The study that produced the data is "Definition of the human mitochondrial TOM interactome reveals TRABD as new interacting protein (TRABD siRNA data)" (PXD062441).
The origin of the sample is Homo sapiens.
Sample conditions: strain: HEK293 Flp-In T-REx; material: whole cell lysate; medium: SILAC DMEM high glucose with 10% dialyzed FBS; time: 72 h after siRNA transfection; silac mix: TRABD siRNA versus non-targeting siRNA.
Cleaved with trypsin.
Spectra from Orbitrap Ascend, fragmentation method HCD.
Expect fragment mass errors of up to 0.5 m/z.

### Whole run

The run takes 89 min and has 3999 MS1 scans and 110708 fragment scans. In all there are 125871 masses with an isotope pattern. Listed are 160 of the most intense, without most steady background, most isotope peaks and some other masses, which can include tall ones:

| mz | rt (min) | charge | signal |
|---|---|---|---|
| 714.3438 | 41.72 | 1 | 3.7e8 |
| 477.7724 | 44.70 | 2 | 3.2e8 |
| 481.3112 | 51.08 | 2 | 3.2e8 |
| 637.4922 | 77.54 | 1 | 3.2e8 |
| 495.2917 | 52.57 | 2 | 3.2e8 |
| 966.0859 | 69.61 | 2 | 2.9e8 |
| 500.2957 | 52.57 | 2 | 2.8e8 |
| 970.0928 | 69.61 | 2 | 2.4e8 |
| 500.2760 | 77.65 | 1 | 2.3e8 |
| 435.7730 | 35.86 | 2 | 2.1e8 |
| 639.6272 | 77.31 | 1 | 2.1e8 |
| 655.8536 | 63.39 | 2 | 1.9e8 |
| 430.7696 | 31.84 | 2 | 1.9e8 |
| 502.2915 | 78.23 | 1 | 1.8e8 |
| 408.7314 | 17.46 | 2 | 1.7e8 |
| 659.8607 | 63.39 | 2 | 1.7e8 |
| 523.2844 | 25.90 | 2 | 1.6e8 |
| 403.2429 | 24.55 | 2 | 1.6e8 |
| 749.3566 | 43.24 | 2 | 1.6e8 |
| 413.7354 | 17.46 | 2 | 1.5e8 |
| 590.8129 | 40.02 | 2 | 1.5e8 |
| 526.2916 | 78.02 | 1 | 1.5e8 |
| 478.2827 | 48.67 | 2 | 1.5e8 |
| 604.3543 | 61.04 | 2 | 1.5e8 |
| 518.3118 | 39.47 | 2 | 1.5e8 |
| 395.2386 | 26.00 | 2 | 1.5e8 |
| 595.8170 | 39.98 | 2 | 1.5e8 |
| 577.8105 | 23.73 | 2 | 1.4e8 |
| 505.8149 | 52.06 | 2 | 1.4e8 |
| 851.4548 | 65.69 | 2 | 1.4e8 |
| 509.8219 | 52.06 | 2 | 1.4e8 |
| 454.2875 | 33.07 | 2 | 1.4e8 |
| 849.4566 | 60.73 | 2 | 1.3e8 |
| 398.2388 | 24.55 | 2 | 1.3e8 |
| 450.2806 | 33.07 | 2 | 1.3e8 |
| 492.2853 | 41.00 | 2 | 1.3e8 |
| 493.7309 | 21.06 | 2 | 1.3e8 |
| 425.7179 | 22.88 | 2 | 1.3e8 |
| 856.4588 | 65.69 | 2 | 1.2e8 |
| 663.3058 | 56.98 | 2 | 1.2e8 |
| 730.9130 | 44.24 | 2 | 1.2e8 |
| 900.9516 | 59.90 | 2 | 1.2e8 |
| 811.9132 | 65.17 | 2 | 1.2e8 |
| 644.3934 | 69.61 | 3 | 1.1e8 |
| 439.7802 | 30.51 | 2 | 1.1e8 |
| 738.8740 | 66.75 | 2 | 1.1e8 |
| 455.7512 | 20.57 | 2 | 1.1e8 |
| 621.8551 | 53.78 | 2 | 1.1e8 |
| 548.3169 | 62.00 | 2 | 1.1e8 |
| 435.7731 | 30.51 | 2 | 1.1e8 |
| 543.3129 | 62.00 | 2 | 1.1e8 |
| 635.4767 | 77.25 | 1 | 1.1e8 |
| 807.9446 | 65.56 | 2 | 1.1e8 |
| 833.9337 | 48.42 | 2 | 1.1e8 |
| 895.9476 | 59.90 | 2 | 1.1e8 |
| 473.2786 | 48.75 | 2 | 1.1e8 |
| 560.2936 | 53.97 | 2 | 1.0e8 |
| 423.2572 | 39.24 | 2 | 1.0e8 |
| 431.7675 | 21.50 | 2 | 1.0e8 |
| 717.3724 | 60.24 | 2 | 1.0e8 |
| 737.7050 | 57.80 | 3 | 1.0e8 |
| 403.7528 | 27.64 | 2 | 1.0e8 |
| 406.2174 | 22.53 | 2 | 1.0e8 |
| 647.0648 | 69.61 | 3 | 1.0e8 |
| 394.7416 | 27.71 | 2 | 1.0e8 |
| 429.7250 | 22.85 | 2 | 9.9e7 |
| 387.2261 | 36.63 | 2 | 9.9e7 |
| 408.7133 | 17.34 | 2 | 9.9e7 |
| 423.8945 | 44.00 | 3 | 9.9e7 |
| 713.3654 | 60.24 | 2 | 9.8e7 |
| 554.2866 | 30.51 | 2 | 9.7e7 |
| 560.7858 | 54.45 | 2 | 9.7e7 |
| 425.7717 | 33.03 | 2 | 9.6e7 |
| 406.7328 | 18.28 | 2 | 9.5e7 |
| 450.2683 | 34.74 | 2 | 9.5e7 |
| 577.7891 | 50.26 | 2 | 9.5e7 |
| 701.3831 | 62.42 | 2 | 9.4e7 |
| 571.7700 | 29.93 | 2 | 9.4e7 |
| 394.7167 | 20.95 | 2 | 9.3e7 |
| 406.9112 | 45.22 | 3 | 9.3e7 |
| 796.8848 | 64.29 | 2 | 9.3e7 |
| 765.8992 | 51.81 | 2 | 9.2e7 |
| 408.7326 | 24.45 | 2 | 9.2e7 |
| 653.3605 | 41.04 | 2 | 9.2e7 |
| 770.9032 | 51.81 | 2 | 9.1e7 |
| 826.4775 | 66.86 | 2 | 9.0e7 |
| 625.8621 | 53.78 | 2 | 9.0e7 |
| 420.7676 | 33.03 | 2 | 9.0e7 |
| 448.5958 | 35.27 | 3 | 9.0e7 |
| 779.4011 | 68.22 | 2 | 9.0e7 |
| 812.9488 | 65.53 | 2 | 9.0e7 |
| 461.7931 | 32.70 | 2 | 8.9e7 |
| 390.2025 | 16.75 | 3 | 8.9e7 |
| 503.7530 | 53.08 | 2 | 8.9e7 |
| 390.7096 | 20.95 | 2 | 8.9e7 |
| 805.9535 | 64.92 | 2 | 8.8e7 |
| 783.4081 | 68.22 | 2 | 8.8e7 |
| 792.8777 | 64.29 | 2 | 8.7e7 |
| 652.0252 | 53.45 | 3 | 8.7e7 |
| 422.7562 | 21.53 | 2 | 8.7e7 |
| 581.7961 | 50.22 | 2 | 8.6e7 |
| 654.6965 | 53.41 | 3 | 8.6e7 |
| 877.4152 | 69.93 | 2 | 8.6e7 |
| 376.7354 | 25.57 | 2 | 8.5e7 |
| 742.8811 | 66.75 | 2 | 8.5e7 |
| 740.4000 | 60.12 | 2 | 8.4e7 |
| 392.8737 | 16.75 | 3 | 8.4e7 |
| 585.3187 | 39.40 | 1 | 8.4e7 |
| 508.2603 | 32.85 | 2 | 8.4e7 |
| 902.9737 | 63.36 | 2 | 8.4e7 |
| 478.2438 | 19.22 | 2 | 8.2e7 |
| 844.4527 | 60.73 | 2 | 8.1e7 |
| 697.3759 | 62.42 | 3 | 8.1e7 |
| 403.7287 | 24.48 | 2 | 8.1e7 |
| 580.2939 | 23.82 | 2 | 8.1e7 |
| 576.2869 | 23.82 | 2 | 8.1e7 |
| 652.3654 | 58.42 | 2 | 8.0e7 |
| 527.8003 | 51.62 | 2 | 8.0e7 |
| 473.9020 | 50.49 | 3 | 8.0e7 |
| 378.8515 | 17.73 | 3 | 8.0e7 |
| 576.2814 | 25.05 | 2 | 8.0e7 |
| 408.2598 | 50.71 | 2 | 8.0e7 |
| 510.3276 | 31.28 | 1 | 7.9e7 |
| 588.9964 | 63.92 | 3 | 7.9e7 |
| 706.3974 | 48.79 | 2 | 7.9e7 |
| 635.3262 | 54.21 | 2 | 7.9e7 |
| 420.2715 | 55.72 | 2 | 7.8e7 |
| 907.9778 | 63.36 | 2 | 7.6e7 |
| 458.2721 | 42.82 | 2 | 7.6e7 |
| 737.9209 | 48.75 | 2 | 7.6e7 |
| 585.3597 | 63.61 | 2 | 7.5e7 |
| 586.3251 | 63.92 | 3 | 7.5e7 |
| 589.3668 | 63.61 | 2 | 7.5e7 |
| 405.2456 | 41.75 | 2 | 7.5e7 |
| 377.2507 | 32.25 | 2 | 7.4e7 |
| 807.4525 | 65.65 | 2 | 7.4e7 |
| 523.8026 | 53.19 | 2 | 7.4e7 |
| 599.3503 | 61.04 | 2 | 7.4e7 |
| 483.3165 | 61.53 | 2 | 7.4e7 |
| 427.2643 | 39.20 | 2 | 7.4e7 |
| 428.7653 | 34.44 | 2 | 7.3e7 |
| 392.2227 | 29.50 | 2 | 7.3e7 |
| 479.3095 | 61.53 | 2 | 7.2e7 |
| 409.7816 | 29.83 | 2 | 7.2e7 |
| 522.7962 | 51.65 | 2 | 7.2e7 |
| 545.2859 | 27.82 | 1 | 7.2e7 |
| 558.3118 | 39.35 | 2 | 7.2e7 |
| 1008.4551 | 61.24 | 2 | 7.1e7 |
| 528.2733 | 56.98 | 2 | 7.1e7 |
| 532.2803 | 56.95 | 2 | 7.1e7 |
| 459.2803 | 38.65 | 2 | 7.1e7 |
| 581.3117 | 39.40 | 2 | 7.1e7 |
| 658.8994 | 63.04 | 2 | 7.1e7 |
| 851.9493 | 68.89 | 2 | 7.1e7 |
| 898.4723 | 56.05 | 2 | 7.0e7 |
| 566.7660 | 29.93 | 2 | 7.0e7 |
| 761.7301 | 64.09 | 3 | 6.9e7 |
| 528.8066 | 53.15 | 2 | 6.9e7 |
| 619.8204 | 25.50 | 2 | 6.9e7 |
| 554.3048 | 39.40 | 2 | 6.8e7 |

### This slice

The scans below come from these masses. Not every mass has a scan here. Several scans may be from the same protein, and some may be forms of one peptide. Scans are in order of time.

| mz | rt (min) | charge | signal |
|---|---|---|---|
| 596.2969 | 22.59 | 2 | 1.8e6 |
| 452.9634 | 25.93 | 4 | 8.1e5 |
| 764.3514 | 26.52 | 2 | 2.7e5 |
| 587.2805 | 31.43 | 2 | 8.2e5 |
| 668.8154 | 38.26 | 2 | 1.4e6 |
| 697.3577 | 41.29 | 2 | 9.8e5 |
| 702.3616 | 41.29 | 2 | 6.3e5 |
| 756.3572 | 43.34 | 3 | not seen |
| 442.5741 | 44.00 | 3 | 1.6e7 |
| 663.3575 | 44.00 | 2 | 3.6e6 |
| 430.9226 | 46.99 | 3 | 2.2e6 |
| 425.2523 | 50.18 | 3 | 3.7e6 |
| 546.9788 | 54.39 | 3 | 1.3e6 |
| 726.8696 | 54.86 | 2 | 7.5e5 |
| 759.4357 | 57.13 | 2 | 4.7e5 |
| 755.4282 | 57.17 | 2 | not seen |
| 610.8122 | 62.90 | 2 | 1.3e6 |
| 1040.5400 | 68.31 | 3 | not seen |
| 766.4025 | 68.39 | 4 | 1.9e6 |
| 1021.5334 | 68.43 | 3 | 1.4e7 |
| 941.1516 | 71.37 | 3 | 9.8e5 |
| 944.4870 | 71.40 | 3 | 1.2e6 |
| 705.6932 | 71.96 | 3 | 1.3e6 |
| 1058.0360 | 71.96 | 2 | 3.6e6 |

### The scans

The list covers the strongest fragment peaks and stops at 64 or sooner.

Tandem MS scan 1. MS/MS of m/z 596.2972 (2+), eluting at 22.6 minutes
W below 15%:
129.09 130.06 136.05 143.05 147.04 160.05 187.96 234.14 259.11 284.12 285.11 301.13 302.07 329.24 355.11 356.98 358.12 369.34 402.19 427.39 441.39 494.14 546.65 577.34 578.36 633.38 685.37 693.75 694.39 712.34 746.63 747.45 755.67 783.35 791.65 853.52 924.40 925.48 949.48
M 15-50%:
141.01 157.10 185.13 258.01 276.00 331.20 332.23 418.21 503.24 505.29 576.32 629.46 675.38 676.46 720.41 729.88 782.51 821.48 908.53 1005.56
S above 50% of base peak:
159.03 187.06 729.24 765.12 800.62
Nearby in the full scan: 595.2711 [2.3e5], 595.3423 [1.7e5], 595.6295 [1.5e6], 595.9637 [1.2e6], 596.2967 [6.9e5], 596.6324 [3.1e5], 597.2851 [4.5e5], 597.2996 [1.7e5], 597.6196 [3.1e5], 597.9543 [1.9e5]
Sequences that fit:
- VSPSTSYTPSR(+10.01) [0.99]
Source protein: Mini-chromosome maintenance complex-binding protein (MCMBP, Q9BTE3)
Peak labels:
ion	m/z
a2	159.03
b2	187.06
y9++	503.24
y8	908.53
y7	821.48
y6	720.41
y9	1005.56
y1	185.13
y5	633.38
b3	284.12
y3	369.34
a7	694.39
Imm-Y	136.05

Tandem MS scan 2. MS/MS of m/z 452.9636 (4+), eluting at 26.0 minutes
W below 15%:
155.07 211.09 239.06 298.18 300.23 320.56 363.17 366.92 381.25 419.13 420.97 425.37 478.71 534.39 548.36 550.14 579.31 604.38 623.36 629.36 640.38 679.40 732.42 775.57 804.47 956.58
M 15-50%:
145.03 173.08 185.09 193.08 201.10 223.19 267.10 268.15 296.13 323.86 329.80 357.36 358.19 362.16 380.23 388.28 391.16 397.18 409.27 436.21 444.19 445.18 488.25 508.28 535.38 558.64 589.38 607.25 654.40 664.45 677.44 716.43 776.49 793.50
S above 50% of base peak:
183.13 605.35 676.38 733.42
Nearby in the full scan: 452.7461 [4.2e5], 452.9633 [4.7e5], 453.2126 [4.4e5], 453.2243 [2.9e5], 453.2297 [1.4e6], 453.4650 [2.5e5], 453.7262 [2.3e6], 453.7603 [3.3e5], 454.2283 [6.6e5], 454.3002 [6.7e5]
Sequences that fit:
- HELQANC(+57.02)YEEVK(+8.01)DR(+10.01) [0.99]
Source protein: Cofilin-1 (CFL1, P23528)
Peak labels:
ion	m/z
b6-NH3	676.38
y6++	397.18
y6	793.50
y1	185.09
y4++	268.15
b2	267.10
b3	380.23
b4	508.28
y4	535.38
y5	664.45
y3	436.21
b6-NH3 isotope	677.44
y7	956.58
y7++	478.71
y2	300.23
b5	579.31
a2	239.06
b3 isotope	381.25

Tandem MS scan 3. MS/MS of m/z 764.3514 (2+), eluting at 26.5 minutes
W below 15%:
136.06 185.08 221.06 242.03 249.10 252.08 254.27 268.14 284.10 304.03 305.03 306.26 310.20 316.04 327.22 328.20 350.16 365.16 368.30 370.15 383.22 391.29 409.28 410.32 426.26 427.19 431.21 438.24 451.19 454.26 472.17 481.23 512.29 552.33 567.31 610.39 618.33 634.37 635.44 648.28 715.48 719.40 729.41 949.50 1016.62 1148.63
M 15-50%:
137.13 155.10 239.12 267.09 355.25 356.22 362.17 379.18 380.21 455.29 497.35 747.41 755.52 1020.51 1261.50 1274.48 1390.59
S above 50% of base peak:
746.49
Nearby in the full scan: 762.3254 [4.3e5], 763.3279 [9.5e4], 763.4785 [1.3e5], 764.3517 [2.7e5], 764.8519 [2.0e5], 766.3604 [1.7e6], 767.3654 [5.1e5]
Against scan 2, this peptide measures about 281.14 Da lighter. Recurring here: that scan's b2 and b3. Shifted by that mass: scan 2's y3 to 155.10 (y1 here), y4 to 254.27 (y2 here), y5 to 383.22 (y3 here), y6 to 512.29 (y4 here).
Sequences that fit:
- HELQANC(+57.02)YEEVK(+8.01) [0.99]
Source protein: Cofilin-1 (CFL1, P23528)
Peak labels:
ion	m/z
y10	1261.50
b2	267.09
a2	239.12
b3	380.21
y1-H2O	137.13
b3-H2O	362.17
y1	155.10
b10	1274.48
y11	1390.59
y8	1020.51
p-H2O++	755.52
b7++	427.19
y7	949.50
y9	1148.63
b2-H2O	249.10
y2	254.27
Imm-Y	136.06
y3-H2O	365.16
y3	383.22
y4	512.29

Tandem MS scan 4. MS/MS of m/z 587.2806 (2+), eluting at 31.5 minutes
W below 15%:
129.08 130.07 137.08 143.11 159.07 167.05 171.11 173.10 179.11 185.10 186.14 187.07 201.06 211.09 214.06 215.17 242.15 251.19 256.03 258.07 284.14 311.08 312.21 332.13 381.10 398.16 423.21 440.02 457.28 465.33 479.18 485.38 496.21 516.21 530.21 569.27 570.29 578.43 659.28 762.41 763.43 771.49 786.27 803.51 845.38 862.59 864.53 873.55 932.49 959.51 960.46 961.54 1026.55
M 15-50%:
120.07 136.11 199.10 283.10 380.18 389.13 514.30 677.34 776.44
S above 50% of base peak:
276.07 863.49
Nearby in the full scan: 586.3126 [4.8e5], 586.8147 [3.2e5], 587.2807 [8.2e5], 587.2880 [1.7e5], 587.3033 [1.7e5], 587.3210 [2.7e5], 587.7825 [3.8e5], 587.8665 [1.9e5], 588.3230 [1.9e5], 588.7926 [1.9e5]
Sequences that fit:
- FYSVYGSGQR(+10.01) [0.99]
Source protein: Small ribosomal subunit protein mS23 (MRPS23, Q9Y3D9)
Peak labels:
ion	m/z
y8	863.49
y6	677.34
a2	283.10
Imm-Y	136.11
y5	514.30
y7	776.44
b3-H2O	380.18
y7++	389.13
y1	185.10
b2	311.08
y9	1026.55
a9	961.54
b3	398.16
y6-H2O	659.28
b3-H2O isotope	381.10
y1-H2O	167.05
y8 isotope	864.53
b4-H2O	479.18
y4	457.28
y5-H2O	496.21
y8-H2O	845.38

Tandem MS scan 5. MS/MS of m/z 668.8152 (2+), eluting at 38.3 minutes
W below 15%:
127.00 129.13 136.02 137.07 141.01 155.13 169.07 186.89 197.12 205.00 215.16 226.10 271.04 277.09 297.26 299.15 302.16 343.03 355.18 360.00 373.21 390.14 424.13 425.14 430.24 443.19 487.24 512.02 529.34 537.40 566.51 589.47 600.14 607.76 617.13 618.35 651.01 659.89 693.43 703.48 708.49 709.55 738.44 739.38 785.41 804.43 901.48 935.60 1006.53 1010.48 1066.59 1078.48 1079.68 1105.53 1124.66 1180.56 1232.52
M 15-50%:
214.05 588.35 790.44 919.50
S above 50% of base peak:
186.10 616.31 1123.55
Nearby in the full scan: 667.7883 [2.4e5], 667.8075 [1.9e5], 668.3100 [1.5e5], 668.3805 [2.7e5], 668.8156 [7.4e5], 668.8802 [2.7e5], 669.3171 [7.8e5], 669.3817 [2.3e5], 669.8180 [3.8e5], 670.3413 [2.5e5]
Sequences that fit:
- NVGFESDTGGAFK(+8.01) [0.99]
Source protein: Nuclear pore complex protein Nup50 (NUP50, Q9UKX7)
Peak labels:
ion	m/z
y11	1123.55
a2	186.10
b6-H2O	616.31
y8	790.44
y9	919.50
b2	214.05
y6	588.35
y1-H2O	137.07
y10	1066.59
p-H2O++	659.89
y5	487.24
y1	155.13
b3	271.04
y2	302.16
y9-H2O	901.48
y4	430.24
y7	703.48
y3	373.21
b2-NH3	197.12
y11-H2O	1105.53
b6-H2O isotope	617.13
y11 isotope	1124.66
a4	390.14
y6 isotope	589.47
b5-H2O	529.34
y3-H2O	355.18

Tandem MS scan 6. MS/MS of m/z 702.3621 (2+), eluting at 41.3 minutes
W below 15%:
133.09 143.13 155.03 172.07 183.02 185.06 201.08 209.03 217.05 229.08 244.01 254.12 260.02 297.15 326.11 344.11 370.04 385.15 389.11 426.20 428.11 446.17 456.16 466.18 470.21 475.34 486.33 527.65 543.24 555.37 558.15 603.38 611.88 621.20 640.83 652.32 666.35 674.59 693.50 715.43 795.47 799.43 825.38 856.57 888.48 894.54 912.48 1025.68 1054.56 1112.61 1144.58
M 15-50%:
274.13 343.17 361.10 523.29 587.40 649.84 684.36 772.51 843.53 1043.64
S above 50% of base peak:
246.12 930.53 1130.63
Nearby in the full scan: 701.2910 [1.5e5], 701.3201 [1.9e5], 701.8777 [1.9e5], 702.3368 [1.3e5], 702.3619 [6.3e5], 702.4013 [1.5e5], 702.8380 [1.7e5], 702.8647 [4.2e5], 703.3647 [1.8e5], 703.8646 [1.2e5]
Sequences that fit:
- C(+57.02)LSLSAGQTTLSR(+10.01) [0.99]
Source protein: Mini-chromosome maintenance complex-binding protein (MCMBP, Q9BTE3)
Peak labels:
ion	m/z
y9	930.53
y11	1130.63
a2	246.12
y7	772.51
y10	1043.64
y8	843.53
b3	361.10
b3-H2O	343.17
b2	274.13
y5	587.40
y1	185.06
y3	385.15
y4	486.33
y6	715.43
y11-H2O	1112.61
b4-H2O	456.16
a1	133.09
p-H2O++	693.50
b8-H2O	799.43
y9-H2O	912.48
y2-H2O	254.12
y10-H2O	1025.68
b5-H2O	543.24

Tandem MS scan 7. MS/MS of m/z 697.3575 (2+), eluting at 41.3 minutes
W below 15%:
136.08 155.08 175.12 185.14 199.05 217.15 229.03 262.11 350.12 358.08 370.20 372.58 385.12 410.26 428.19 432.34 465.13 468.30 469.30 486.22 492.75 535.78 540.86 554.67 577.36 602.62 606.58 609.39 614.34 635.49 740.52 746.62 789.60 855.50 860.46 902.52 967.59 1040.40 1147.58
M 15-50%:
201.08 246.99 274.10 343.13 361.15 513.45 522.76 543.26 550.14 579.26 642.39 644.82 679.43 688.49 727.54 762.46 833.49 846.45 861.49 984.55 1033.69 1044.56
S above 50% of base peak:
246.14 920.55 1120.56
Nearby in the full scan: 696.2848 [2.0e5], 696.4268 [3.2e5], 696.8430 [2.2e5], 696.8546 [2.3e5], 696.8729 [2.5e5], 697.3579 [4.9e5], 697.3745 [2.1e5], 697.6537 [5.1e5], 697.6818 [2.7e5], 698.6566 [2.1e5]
Against scan 6, the neutral mass is about 10.01 Da lighter. Shared peaks include scan 6's b2 and b3. Moved by the same mass: scan 6's y1 to 175.12, y5 to 577.36, y7 to 762.46, y8 to 833.49, y9 to 920.55.
Sequences that fit:
- C(+57.02)LSLSAGQTTLSR [0.99]
Source protein: Mini-chromosome maintenance complex-binding protein (MCMBP, Q9BTE3)
Peak labels:
ion	m/z
y9	920.55
y11	1120.56
a2	246.14
y7	762.46
b3	361.15
b3-H2O	343.13
y8	833.49
y10	1033.69
p-H2O++	688.49
b2	274.10
b5-H2O	543.26
b6-H2O	614.34
y5	577.36
y1	175.12
y2	262.11
y9-H2O	902.52

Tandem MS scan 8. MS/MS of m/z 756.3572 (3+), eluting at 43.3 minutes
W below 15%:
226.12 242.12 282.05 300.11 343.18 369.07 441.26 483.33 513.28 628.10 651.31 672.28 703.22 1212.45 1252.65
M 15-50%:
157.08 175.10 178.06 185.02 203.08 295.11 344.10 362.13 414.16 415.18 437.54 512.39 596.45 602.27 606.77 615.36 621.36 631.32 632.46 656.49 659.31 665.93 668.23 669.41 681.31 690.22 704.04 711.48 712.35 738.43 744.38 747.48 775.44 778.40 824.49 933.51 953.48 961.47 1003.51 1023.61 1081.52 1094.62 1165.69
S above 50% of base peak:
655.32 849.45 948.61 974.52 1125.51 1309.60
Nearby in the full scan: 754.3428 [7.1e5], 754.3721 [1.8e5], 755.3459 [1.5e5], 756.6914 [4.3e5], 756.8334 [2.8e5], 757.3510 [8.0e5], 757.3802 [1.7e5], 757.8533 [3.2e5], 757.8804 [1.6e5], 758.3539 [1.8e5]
Sequences that fit:
- YR(+10.01)DVAEC(+57.02)GPQQELDLNSPR(+10.01) [0.99]
Source protein: Mini-chromosome maintenance complex-binding protein (MCMBP, Q9BTE3)
Peak labels:
ion	m/z
y7	824.49
y1	185.02
b8	961.47
y8	953.48
b6	744.38
b5	615.36
y9	1081.52
y5	596.45
y6	711.48
y2	282.05
y3	369.07
y4	483.33
y4++	242.12

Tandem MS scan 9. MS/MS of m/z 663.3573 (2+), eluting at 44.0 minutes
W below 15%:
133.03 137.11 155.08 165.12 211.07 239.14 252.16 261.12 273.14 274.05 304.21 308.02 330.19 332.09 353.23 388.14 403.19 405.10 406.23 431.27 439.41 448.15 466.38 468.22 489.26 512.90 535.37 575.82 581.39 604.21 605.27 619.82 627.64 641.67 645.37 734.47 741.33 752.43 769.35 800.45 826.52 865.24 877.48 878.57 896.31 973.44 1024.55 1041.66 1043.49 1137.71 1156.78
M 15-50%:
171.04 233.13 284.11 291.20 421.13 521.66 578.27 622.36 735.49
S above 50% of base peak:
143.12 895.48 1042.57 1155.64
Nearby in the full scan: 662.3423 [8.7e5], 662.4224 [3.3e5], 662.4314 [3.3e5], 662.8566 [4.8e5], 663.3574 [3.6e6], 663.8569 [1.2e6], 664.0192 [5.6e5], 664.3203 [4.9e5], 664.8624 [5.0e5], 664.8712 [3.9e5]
Sequences that fit:
- AVLFC(+57.02)LSEDK(+8.01)K(+8.01) [0.99]
Source protein: Cofilin-1 (CFL1, P23528)
Peak labels:
ion	m/z
y8	1042.57
y7	895.48
y9	1155.64
a2	143.12
y5	622.36
b2	171.04
y6	735.49
y9++	578.27
b3	284.11
y8++	521.66
y2	291.20
y1-H2O	137.11
y3	406.23
y7-H2O	877.48
y5-NH3	605.27
y1	155.08
y7++	448.15
y8-H2O	1024.55
a4	403.19
y7-H2O isotope	878.57
y7 isotope	896.31
y2-H2O	273.14
y4	535.37
b4	431.27
y8 isotope	1043.49
y9 isotope	1156.78

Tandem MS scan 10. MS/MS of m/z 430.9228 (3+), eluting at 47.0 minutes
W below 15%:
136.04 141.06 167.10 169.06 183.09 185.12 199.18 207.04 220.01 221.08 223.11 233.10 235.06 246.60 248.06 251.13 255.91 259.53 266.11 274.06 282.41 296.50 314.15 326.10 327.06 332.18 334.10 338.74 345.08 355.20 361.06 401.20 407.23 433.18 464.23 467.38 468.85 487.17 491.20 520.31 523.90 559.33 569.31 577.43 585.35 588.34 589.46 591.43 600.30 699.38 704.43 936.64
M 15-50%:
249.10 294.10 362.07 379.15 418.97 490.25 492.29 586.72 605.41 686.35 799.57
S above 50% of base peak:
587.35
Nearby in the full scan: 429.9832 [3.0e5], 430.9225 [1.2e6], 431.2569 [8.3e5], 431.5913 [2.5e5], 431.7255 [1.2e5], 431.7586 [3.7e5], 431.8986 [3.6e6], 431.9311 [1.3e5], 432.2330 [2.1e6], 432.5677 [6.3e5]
Sequences that fit:
- IIQHLVPASFR(+10.01) [0.99]
Source protein: Mini-chromosome maintenance complex-binding protein (MCMBP, Q9BTE3)
Peak labels:
ion	m/z
y5	587.35
b4	492.29
y4	490.25
y5++ or b5-H2O++	294.10
b5	605.41
y7	799.57
y6	686.35
y1	185.12
y8++	468.85
y5-H2O	569.31
a2	199.18
y5 isotope	588.34
y9-H2O++	523.90
b3	355.20
b6	704.43
y8	936.64
y2	332.18
y2-H2O	314.15
b4++	246.60
y4 isotope	491.20

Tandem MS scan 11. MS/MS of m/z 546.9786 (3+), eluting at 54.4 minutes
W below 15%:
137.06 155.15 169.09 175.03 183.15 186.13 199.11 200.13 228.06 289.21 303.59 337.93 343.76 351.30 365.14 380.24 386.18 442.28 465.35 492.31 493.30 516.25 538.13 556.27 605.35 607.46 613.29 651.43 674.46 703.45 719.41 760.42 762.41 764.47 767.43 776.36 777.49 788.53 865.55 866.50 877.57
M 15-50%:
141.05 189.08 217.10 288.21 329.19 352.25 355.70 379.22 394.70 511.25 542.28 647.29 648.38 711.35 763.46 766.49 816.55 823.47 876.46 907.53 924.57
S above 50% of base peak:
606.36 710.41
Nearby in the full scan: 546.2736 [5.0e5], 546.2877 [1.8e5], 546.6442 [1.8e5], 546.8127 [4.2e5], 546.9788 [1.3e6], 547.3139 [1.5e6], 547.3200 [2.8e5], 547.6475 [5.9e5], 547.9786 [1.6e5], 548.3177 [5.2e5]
Sequences that fit:
- LQHINPLLPAC(+57.02)LNK(+8.01) [0.99]
Source protein: Mini-chromosome maintenance complex-binding protein (MCMBP, Q9BTE3)
Peak labels:
ion	m/z
y6	710.41
b5	606.36
b6++	352.25
y6++	355.70
b7	816.55
y13++	763.46
y7	823.47
y6 isotope	711.35
y4	542.28
b3	379.22
y5	613.29
b5 isotope	607.46
b4	492.31
a3	351.30
b6	703.45
b8++	465.35
y1	155.15

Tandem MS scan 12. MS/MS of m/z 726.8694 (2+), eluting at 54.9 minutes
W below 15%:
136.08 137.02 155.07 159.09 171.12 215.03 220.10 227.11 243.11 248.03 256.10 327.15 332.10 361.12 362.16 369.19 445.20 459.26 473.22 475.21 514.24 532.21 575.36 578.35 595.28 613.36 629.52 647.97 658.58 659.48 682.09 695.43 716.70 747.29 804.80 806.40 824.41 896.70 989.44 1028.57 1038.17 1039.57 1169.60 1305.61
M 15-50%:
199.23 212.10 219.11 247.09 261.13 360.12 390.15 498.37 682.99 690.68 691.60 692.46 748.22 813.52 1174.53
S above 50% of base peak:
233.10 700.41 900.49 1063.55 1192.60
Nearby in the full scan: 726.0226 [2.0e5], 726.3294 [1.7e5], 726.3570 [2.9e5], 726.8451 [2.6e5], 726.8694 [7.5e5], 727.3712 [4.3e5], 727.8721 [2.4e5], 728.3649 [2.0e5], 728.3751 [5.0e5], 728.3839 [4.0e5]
Sequences that fit:
- FLEYSISDEITK(+8.01) [0.99]
Source protein: Mini-chromosome maintenance complex-binding protein (MCMBP, Q9BTE3)
Peak labels:
ion	m/z
a2	233.10
y10	1192.60
y9	1063.55
y8	900.49
y6	700.41
b2	261.13
y7	813.52
b3	390.15
y4	498.37
y10-H2O	1174.53
Imm-Y	136.08
y2	256.10
a3	362.16
b2-H2O	243.11
y11	1305.61
y9++	532.21
y5	613.36
y1	155.07
y3	369.19
y5-H2O	595.28
a10	1169.60

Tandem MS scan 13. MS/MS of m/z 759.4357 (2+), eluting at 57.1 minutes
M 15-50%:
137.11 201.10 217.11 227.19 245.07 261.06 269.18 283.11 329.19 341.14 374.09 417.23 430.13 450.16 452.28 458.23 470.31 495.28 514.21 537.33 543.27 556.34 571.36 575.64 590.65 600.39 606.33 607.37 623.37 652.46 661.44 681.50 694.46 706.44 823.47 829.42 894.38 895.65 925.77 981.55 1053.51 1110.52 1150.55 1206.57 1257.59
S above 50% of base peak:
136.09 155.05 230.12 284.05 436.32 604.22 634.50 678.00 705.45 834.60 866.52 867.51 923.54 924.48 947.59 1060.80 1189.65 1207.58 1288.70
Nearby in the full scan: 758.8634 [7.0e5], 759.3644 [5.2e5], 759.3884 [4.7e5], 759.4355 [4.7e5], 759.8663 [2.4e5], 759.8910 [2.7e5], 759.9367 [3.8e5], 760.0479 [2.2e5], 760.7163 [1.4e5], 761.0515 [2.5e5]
Sequences that fit:
- TQVELLEAPTPALK(+8.01) [0.99]
Source protein: Glycogen [starch] synthase, muscle (GYS1, P13807)
Peak labels:
ion	m/z
y4	436.32
b2	230.12
y6	634.50
y7	705.45
y9	947.59
b8-H2O	866.52
y10	1060.80
y8	834.60
y11	1189.65
y1	155.05
y12	1288.70
b4	458.23
b9	981.55
b3	329.19
b5	571.36
a5	543.27
y7 isotope	706.44
y5	537.33

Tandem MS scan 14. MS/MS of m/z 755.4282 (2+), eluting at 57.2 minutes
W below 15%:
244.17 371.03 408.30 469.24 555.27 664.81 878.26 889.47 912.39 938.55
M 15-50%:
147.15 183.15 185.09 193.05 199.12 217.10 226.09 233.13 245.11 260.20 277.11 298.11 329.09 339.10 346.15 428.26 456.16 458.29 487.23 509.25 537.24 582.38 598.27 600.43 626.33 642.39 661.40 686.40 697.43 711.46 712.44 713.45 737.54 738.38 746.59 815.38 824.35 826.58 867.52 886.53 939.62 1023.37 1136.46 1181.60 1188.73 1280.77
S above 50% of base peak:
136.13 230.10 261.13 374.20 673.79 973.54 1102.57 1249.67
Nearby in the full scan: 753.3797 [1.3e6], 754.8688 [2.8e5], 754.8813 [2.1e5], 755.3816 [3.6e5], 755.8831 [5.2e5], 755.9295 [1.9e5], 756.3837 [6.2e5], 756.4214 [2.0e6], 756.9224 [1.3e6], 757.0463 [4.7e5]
Relative to scan 13, the neutral mass is about 8.02 Da lighter. Recurring here: scan 13's b2, b3 and b4. Shifted by that mass: that scan's y1 to 147.15, y4 to 428.26, y6 to 626.33, y7 to 697.43, y8 to 826.58.
Sequences that fit:
- TQVELLEAPTPALK [0.99]
Source protein: Glycogen [starch] synthase, muscle (GYS1, P13807)
Peak labels:
ion	m/z
b2	230.10
y8	826.58
y4	428.26
y6	626.33
y9	939.62
y12	1280.77
b3	329.09
y7	697.43
p-H2O++	746.59
b4	458.29
y2	260.20
y11	1181.60
y1	147.15
b8-NH3	867.52

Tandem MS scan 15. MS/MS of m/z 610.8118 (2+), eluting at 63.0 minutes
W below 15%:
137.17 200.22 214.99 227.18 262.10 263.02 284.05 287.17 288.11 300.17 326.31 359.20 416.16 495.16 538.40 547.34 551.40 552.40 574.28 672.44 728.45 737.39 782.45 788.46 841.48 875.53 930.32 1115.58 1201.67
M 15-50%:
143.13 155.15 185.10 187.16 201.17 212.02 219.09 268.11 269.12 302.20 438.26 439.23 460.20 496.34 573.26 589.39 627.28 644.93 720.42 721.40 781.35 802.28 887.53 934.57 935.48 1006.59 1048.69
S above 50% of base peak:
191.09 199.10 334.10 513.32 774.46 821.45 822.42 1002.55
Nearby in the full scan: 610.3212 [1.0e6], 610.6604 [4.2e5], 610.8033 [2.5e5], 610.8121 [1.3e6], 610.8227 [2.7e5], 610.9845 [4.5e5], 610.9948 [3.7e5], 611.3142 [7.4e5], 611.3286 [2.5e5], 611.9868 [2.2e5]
Sequences that fit:
- AFDLFNPNFK(+8.01) [0.99]
Source protein: Small ribosomal subunit protein mS23 (MRPS23, Q9Y3D9)
Peak labels:
ion	m/z
y4	513.32
b3	334.10
y8	1002.55
a2	191.09
y6	774.46
y5	627.28
y7	887.53
y1	155.15
b2	219.09
y2	302.20
b2-H2O	201.17
y4-NH3	496.34
y3	416.16
y1-H2O	137.17
b7-NH3	788.46

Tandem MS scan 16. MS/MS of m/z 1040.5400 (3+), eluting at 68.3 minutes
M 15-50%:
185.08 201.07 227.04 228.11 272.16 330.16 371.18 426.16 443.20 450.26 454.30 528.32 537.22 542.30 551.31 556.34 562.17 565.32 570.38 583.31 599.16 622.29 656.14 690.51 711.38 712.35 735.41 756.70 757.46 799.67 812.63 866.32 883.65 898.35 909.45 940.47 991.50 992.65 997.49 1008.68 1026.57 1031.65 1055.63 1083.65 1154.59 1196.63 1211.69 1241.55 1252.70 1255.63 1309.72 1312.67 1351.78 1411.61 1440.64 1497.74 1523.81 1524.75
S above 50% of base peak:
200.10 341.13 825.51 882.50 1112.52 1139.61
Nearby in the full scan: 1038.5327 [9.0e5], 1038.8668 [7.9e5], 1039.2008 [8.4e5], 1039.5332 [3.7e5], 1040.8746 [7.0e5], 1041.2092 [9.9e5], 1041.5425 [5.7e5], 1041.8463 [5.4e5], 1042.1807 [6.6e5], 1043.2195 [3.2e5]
Sequences that fit: not identified

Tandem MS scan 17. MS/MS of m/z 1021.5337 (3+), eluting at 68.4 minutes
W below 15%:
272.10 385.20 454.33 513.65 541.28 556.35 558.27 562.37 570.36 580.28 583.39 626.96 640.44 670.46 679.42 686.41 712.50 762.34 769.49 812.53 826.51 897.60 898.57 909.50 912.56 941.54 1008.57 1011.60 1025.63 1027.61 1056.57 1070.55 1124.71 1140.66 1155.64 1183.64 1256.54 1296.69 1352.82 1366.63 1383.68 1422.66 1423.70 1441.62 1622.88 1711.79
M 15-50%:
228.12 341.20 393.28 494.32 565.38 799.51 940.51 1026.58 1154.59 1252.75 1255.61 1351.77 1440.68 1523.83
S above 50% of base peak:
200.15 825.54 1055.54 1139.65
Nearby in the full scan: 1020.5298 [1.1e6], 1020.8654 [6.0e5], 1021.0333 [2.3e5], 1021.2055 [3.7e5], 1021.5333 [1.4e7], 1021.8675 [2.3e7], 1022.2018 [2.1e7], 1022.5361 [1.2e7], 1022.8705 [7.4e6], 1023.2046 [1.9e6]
Sequences that fit:
- NIILEEGKEILVGDVGQTVDDPYATFVK [0.99]
Source protein: Cofilin-1 (CFL1, P23528)
Peak labels:
ion	m/z
y7	825.54
y9	1055.54
a2	200.15
b10	1139.65
y11	1255.61
y10	1154.59
y13	1440.68
b3	341.20
b9	1026.58
b11	1252.75
b2	228.12
y8	940.51
b12	1351.77
y4	494.32
y3	393.28
b14	1523.83
y5	565.38
y7 isotope	826.51
y16	1711.79
b6	712.50
b5	583.39
b11++	626.96
b4	454.33
b7	769.49
y9 isotope	1056.57
y8 isotope	941.54
b10++	570.36
y13 isotope	1441.62
y11 isotope	1256.54
y13-H2O	1422.66
b9++	513.65
y12	1383.68
b10 isotope	1140.66
y10 isotope	1155.64
b9-H2O	1008.57
b9 isotope	1027.61
b7++	385.20
y12-NH3	1366.63
b8	897.60
b15	1622.88

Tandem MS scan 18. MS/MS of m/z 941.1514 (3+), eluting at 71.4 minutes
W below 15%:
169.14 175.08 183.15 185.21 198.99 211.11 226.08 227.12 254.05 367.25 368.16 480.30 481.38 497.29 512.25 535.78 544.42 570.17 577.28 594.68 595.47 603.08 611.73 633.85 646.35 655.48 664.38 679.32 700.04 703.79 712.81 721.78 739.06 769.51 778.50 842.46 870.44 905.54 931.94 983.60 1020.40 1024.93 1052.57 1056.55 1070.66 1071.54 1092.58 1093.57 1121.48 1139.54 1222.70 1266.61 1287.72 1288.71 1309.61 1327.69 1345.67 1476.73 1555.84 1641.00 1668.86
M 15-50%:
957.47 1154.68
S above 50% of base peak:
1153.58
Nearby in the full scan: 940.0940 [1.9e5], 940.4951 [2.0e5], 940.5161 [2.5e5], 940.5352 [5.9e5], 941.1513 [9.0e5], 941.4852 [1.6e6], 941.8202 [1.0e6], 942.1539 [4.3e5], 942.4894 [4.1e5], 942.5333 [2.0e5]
Sequences that fit:
- VIFHPEFLSSTSPLLPVDYEEFVR [0.99]
Source protein: Glycogen [starch] synthase, muscle (GYS1, P13807)
Peak labels:
ion	m/z
y9	1153.58
y9 isotope	1154.68
y7	957.47
y12	1476.73
b12-H2O	1327.69
y6	842.46
y9++	577.28
b8	983.60
y3++	211.11
y8	1056.55
b12-H2O++	664.38
b12	1345.67
y10	1266.61
b4	497.29
y10++	633.85
b14	1555.84
b9	1070.66
b7	870.44
b10-H2O	1139.54
b9-H2O	1052.57
b14-H2O++	769.51
b15	1668.86
b9++	535.78
a2	185.21
y1	175.08
y12++	739.06
b14++	778.50
b9 isotope	1071.54
y21-H2O++	1222.70
y5	679.32

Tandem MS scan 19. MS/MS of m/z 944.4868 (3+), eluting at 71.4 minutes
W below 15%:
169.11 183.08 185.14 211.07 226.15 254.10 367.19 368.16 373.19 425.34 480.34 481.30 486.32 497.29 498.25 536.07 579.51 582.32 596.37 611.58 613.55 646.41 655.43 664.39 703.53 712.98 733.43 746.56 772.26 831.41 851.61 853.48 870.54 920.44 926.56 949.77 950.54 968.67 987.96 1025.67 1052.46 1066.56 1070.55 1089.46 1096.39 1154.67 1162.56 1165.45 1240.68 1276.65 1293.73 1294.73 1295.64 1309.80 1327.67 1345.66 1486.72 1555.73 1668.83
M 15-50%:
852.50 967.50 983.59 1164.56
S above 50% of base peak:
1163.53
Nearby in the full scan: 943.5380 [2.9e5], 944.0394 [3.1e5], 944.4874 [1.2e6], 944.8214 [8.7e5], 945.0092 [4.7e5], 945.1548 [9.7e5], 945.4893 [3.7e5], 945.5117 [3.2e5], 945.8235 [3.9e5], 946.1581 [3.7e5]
Against scan 18, this peptide measures about 10.01 Da heavier. The peaks in common include that scan's b4, b7, b8, b9, b12, b14 and b15. Moved by the same mass, divided by the ion's charge: that scan's y6 to 852.50, y7 to 967.50, y8 to 1066.56, y9 to 1163.53, y9++ to 582.32.
Sequences that fit:
- VIFHPEFLSSTSPLLPVDYEEFVR(+10.01) [0.99]
Source protein: Glycogen [starch] synthase, muscle (GYS1, P13807)
Peak labels:
ion	m/z
y9	1163.53
y6	852.50
y9 isotope	1164.56
b8	983.59
y7	967.50
y9++	582.32
y10	1276.65
y12	1486.72
b12-H2O	1327.67
b12	1345.66
b12-H2O++	664.39
b4	497.29
y8	1066.56
b13-H2O++	712.98
b15	1668.83
b14	1555.73
b9	1070.55
b7	870.54
y6 isotope	853.48
y7 isotope	968.67
b11-H2O	1240.68
b10++	579.51

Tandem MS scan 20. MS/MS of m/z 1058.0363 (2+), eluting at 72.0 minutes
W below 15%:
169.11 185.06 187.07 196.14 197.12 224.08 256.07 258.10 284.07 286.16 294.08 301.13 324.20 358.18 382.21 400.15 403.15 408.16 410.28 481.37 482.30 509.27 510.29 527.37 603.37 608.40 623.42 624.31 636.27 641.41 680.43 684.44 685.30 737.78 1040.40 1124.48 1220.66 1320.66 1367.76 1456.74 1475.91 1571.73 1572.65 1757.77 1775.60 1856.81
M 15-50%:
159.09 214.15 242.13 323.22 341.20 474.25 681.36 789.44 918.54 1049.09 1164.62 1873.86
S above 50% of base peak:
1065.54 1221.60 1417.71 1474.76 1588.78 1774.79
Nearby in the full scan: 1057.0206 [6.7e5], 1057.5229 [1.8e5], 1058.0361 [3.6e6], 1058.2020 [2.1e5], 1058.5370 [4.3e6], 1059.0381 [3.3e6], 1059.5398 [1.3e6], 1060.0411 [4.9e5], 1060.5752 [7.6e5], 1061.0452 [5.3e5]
Sequences that fit:
- QIVWNGPVGVFEWEAFAR(+10.01) [0.99]
Source protein: Phosphoglycerate kinase 1 (PGK1, P00558)
Peak labels:
ion	m/z
y13	1474.76
y14	1588.78
y10	1221.60
y12	1417.71
y8	1065.54
y15	1774.79
a2	214.15
b2	242.13
b3	341.20
p-H2O++	1049.09
y6	789.44
y16	1873.86
Imm-W	159.09
b3-H2O	323.22
y4	474.25
b6-NH3	681.36
y7	918.54
y9	1164.62
y5	603.37
b4-H2O	509.27
b2-H2O	224.08
y15-NH3	1757.77
y3	403.15
y14-NH3	1571.73
y1	185.06
y2	256.07
b4	527.37
y13 isotope	1475.91
y13++	737.78
y11	1320.66
b5	641.41
b5-H2O	623.42
y15 isotope	1775.60
y14-NH3 isotope	1572.65
y13-H2O	1456.74
y16-NH3	1856.81
b6-H2O	680.43

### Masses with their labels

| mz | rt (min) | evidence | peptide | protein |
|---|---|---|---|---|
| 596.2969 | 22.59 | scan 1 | VSPSTSYTPSR(+10.01) | MCMBP |
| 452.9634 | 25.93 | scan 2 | HELQANC(+57.02)YEEVK(+8.01)DR(+10.01) | CFL1 |
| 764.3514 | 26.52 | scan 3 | HELQANC(+57.02)YEEVK(+8.01) | CFL1 |
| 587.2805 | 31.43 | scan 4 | FYSVYGSGQR(+10.01) | MRPS23 |
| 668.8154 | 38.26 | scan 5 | NVGFESDTGGAFK(+8.01) | NUP50 |
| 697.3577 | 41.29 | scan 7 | C(+57.02)LSLSAGQTTLSR | MCMBP |
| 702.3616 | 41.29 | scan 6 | C(+57.02)LSLSAGQTTLSR(+10.01) | MCMBP |
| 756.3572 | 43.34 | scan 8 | YR(+10.01)DVAEC(+57.02)GPQQELDLNSPR(+10.01) | MCMBP |
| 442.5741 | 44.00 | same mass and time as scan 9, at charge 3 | AVLFC(+57.02)LSEDK(+8.01)K(+8.01) | CFL1 |
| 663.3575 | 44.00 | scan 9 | AVLFC(+57.02)LSEDK(+8.01)K(+8.01) | CFL1 |
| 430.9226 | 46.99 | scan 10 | IIQHLVPASFR(+10.01) | MCMBP |
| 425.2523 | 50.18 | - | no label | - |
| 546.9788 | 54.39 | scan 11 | LQHINPLLPAC(+57.02)LNK(+8.01) | MCMBP |
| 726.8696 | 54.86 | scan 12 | FLEYSISDEITK(+8.01) | MCMBP |
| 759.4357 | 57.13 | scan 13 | TQVELLEAPTPALK(+8.01) | GYS1 |
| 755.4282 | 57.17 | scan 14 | TQVELLEAPTPALK | GYS1 |
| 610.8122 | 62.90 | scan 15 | AFDLFNPNFK(+8.01) | MRPS23 |
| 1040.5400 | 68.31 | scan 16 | no label | - |
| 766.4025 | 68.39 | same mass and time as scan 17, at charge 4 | NIILEEGKEILVGDVGQTVDDPYATFVK | CFL1 |
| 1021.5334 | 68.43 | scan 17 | NIILEEGKEILVGDVGQTVDDPYATFVK | CFL1 |
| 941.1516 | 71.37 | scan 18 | VIFHPEFLSSTSPLLPVDYEEFVR | GYS1 |
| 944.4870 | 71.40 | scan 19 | VIFHPEFLSSTSPLLPVDYEEFVR(+10.01) | GYS1 |
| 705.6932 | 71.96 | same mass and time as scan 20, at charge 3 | QIVWNGPVGVFEWEAFAR(+10.01) | PGK1 |
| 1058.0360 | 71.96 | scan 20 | QIVWNGPVGVFEWEAFAR(+10.01) | PGK1 |

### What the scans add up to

- Scans 1, 6, 7, 8, 10, 11 and 12: 6 peptides of Mini-chromosome maintenance complex-binding protein (MCMBP, Q9BTE3). These scans cover residues 102-120, 153-163, 315-328, 409-419, 560-571 and 602-614 of its 642 residues.
- Scans 2, 3, 9 and 17: 4 peptides of Cofilin-1 (CFL1, P23528). These scans cover residues 35-73 and 133-146 of its 166 residues.
- Scans 4 and 15: 2 peptides of Small ribosomal subunit protein mS23 (MRPS23, Q9Y3D9). These scans cover residues 74-93 of its 190 residues.
- Scans 13, 14, 18 and 19: 2 peptides of Glycogen [starch] synthase, muscle (GYS1, P13807). These scans cover residues 75-88 and 475-498 of its 737 residues.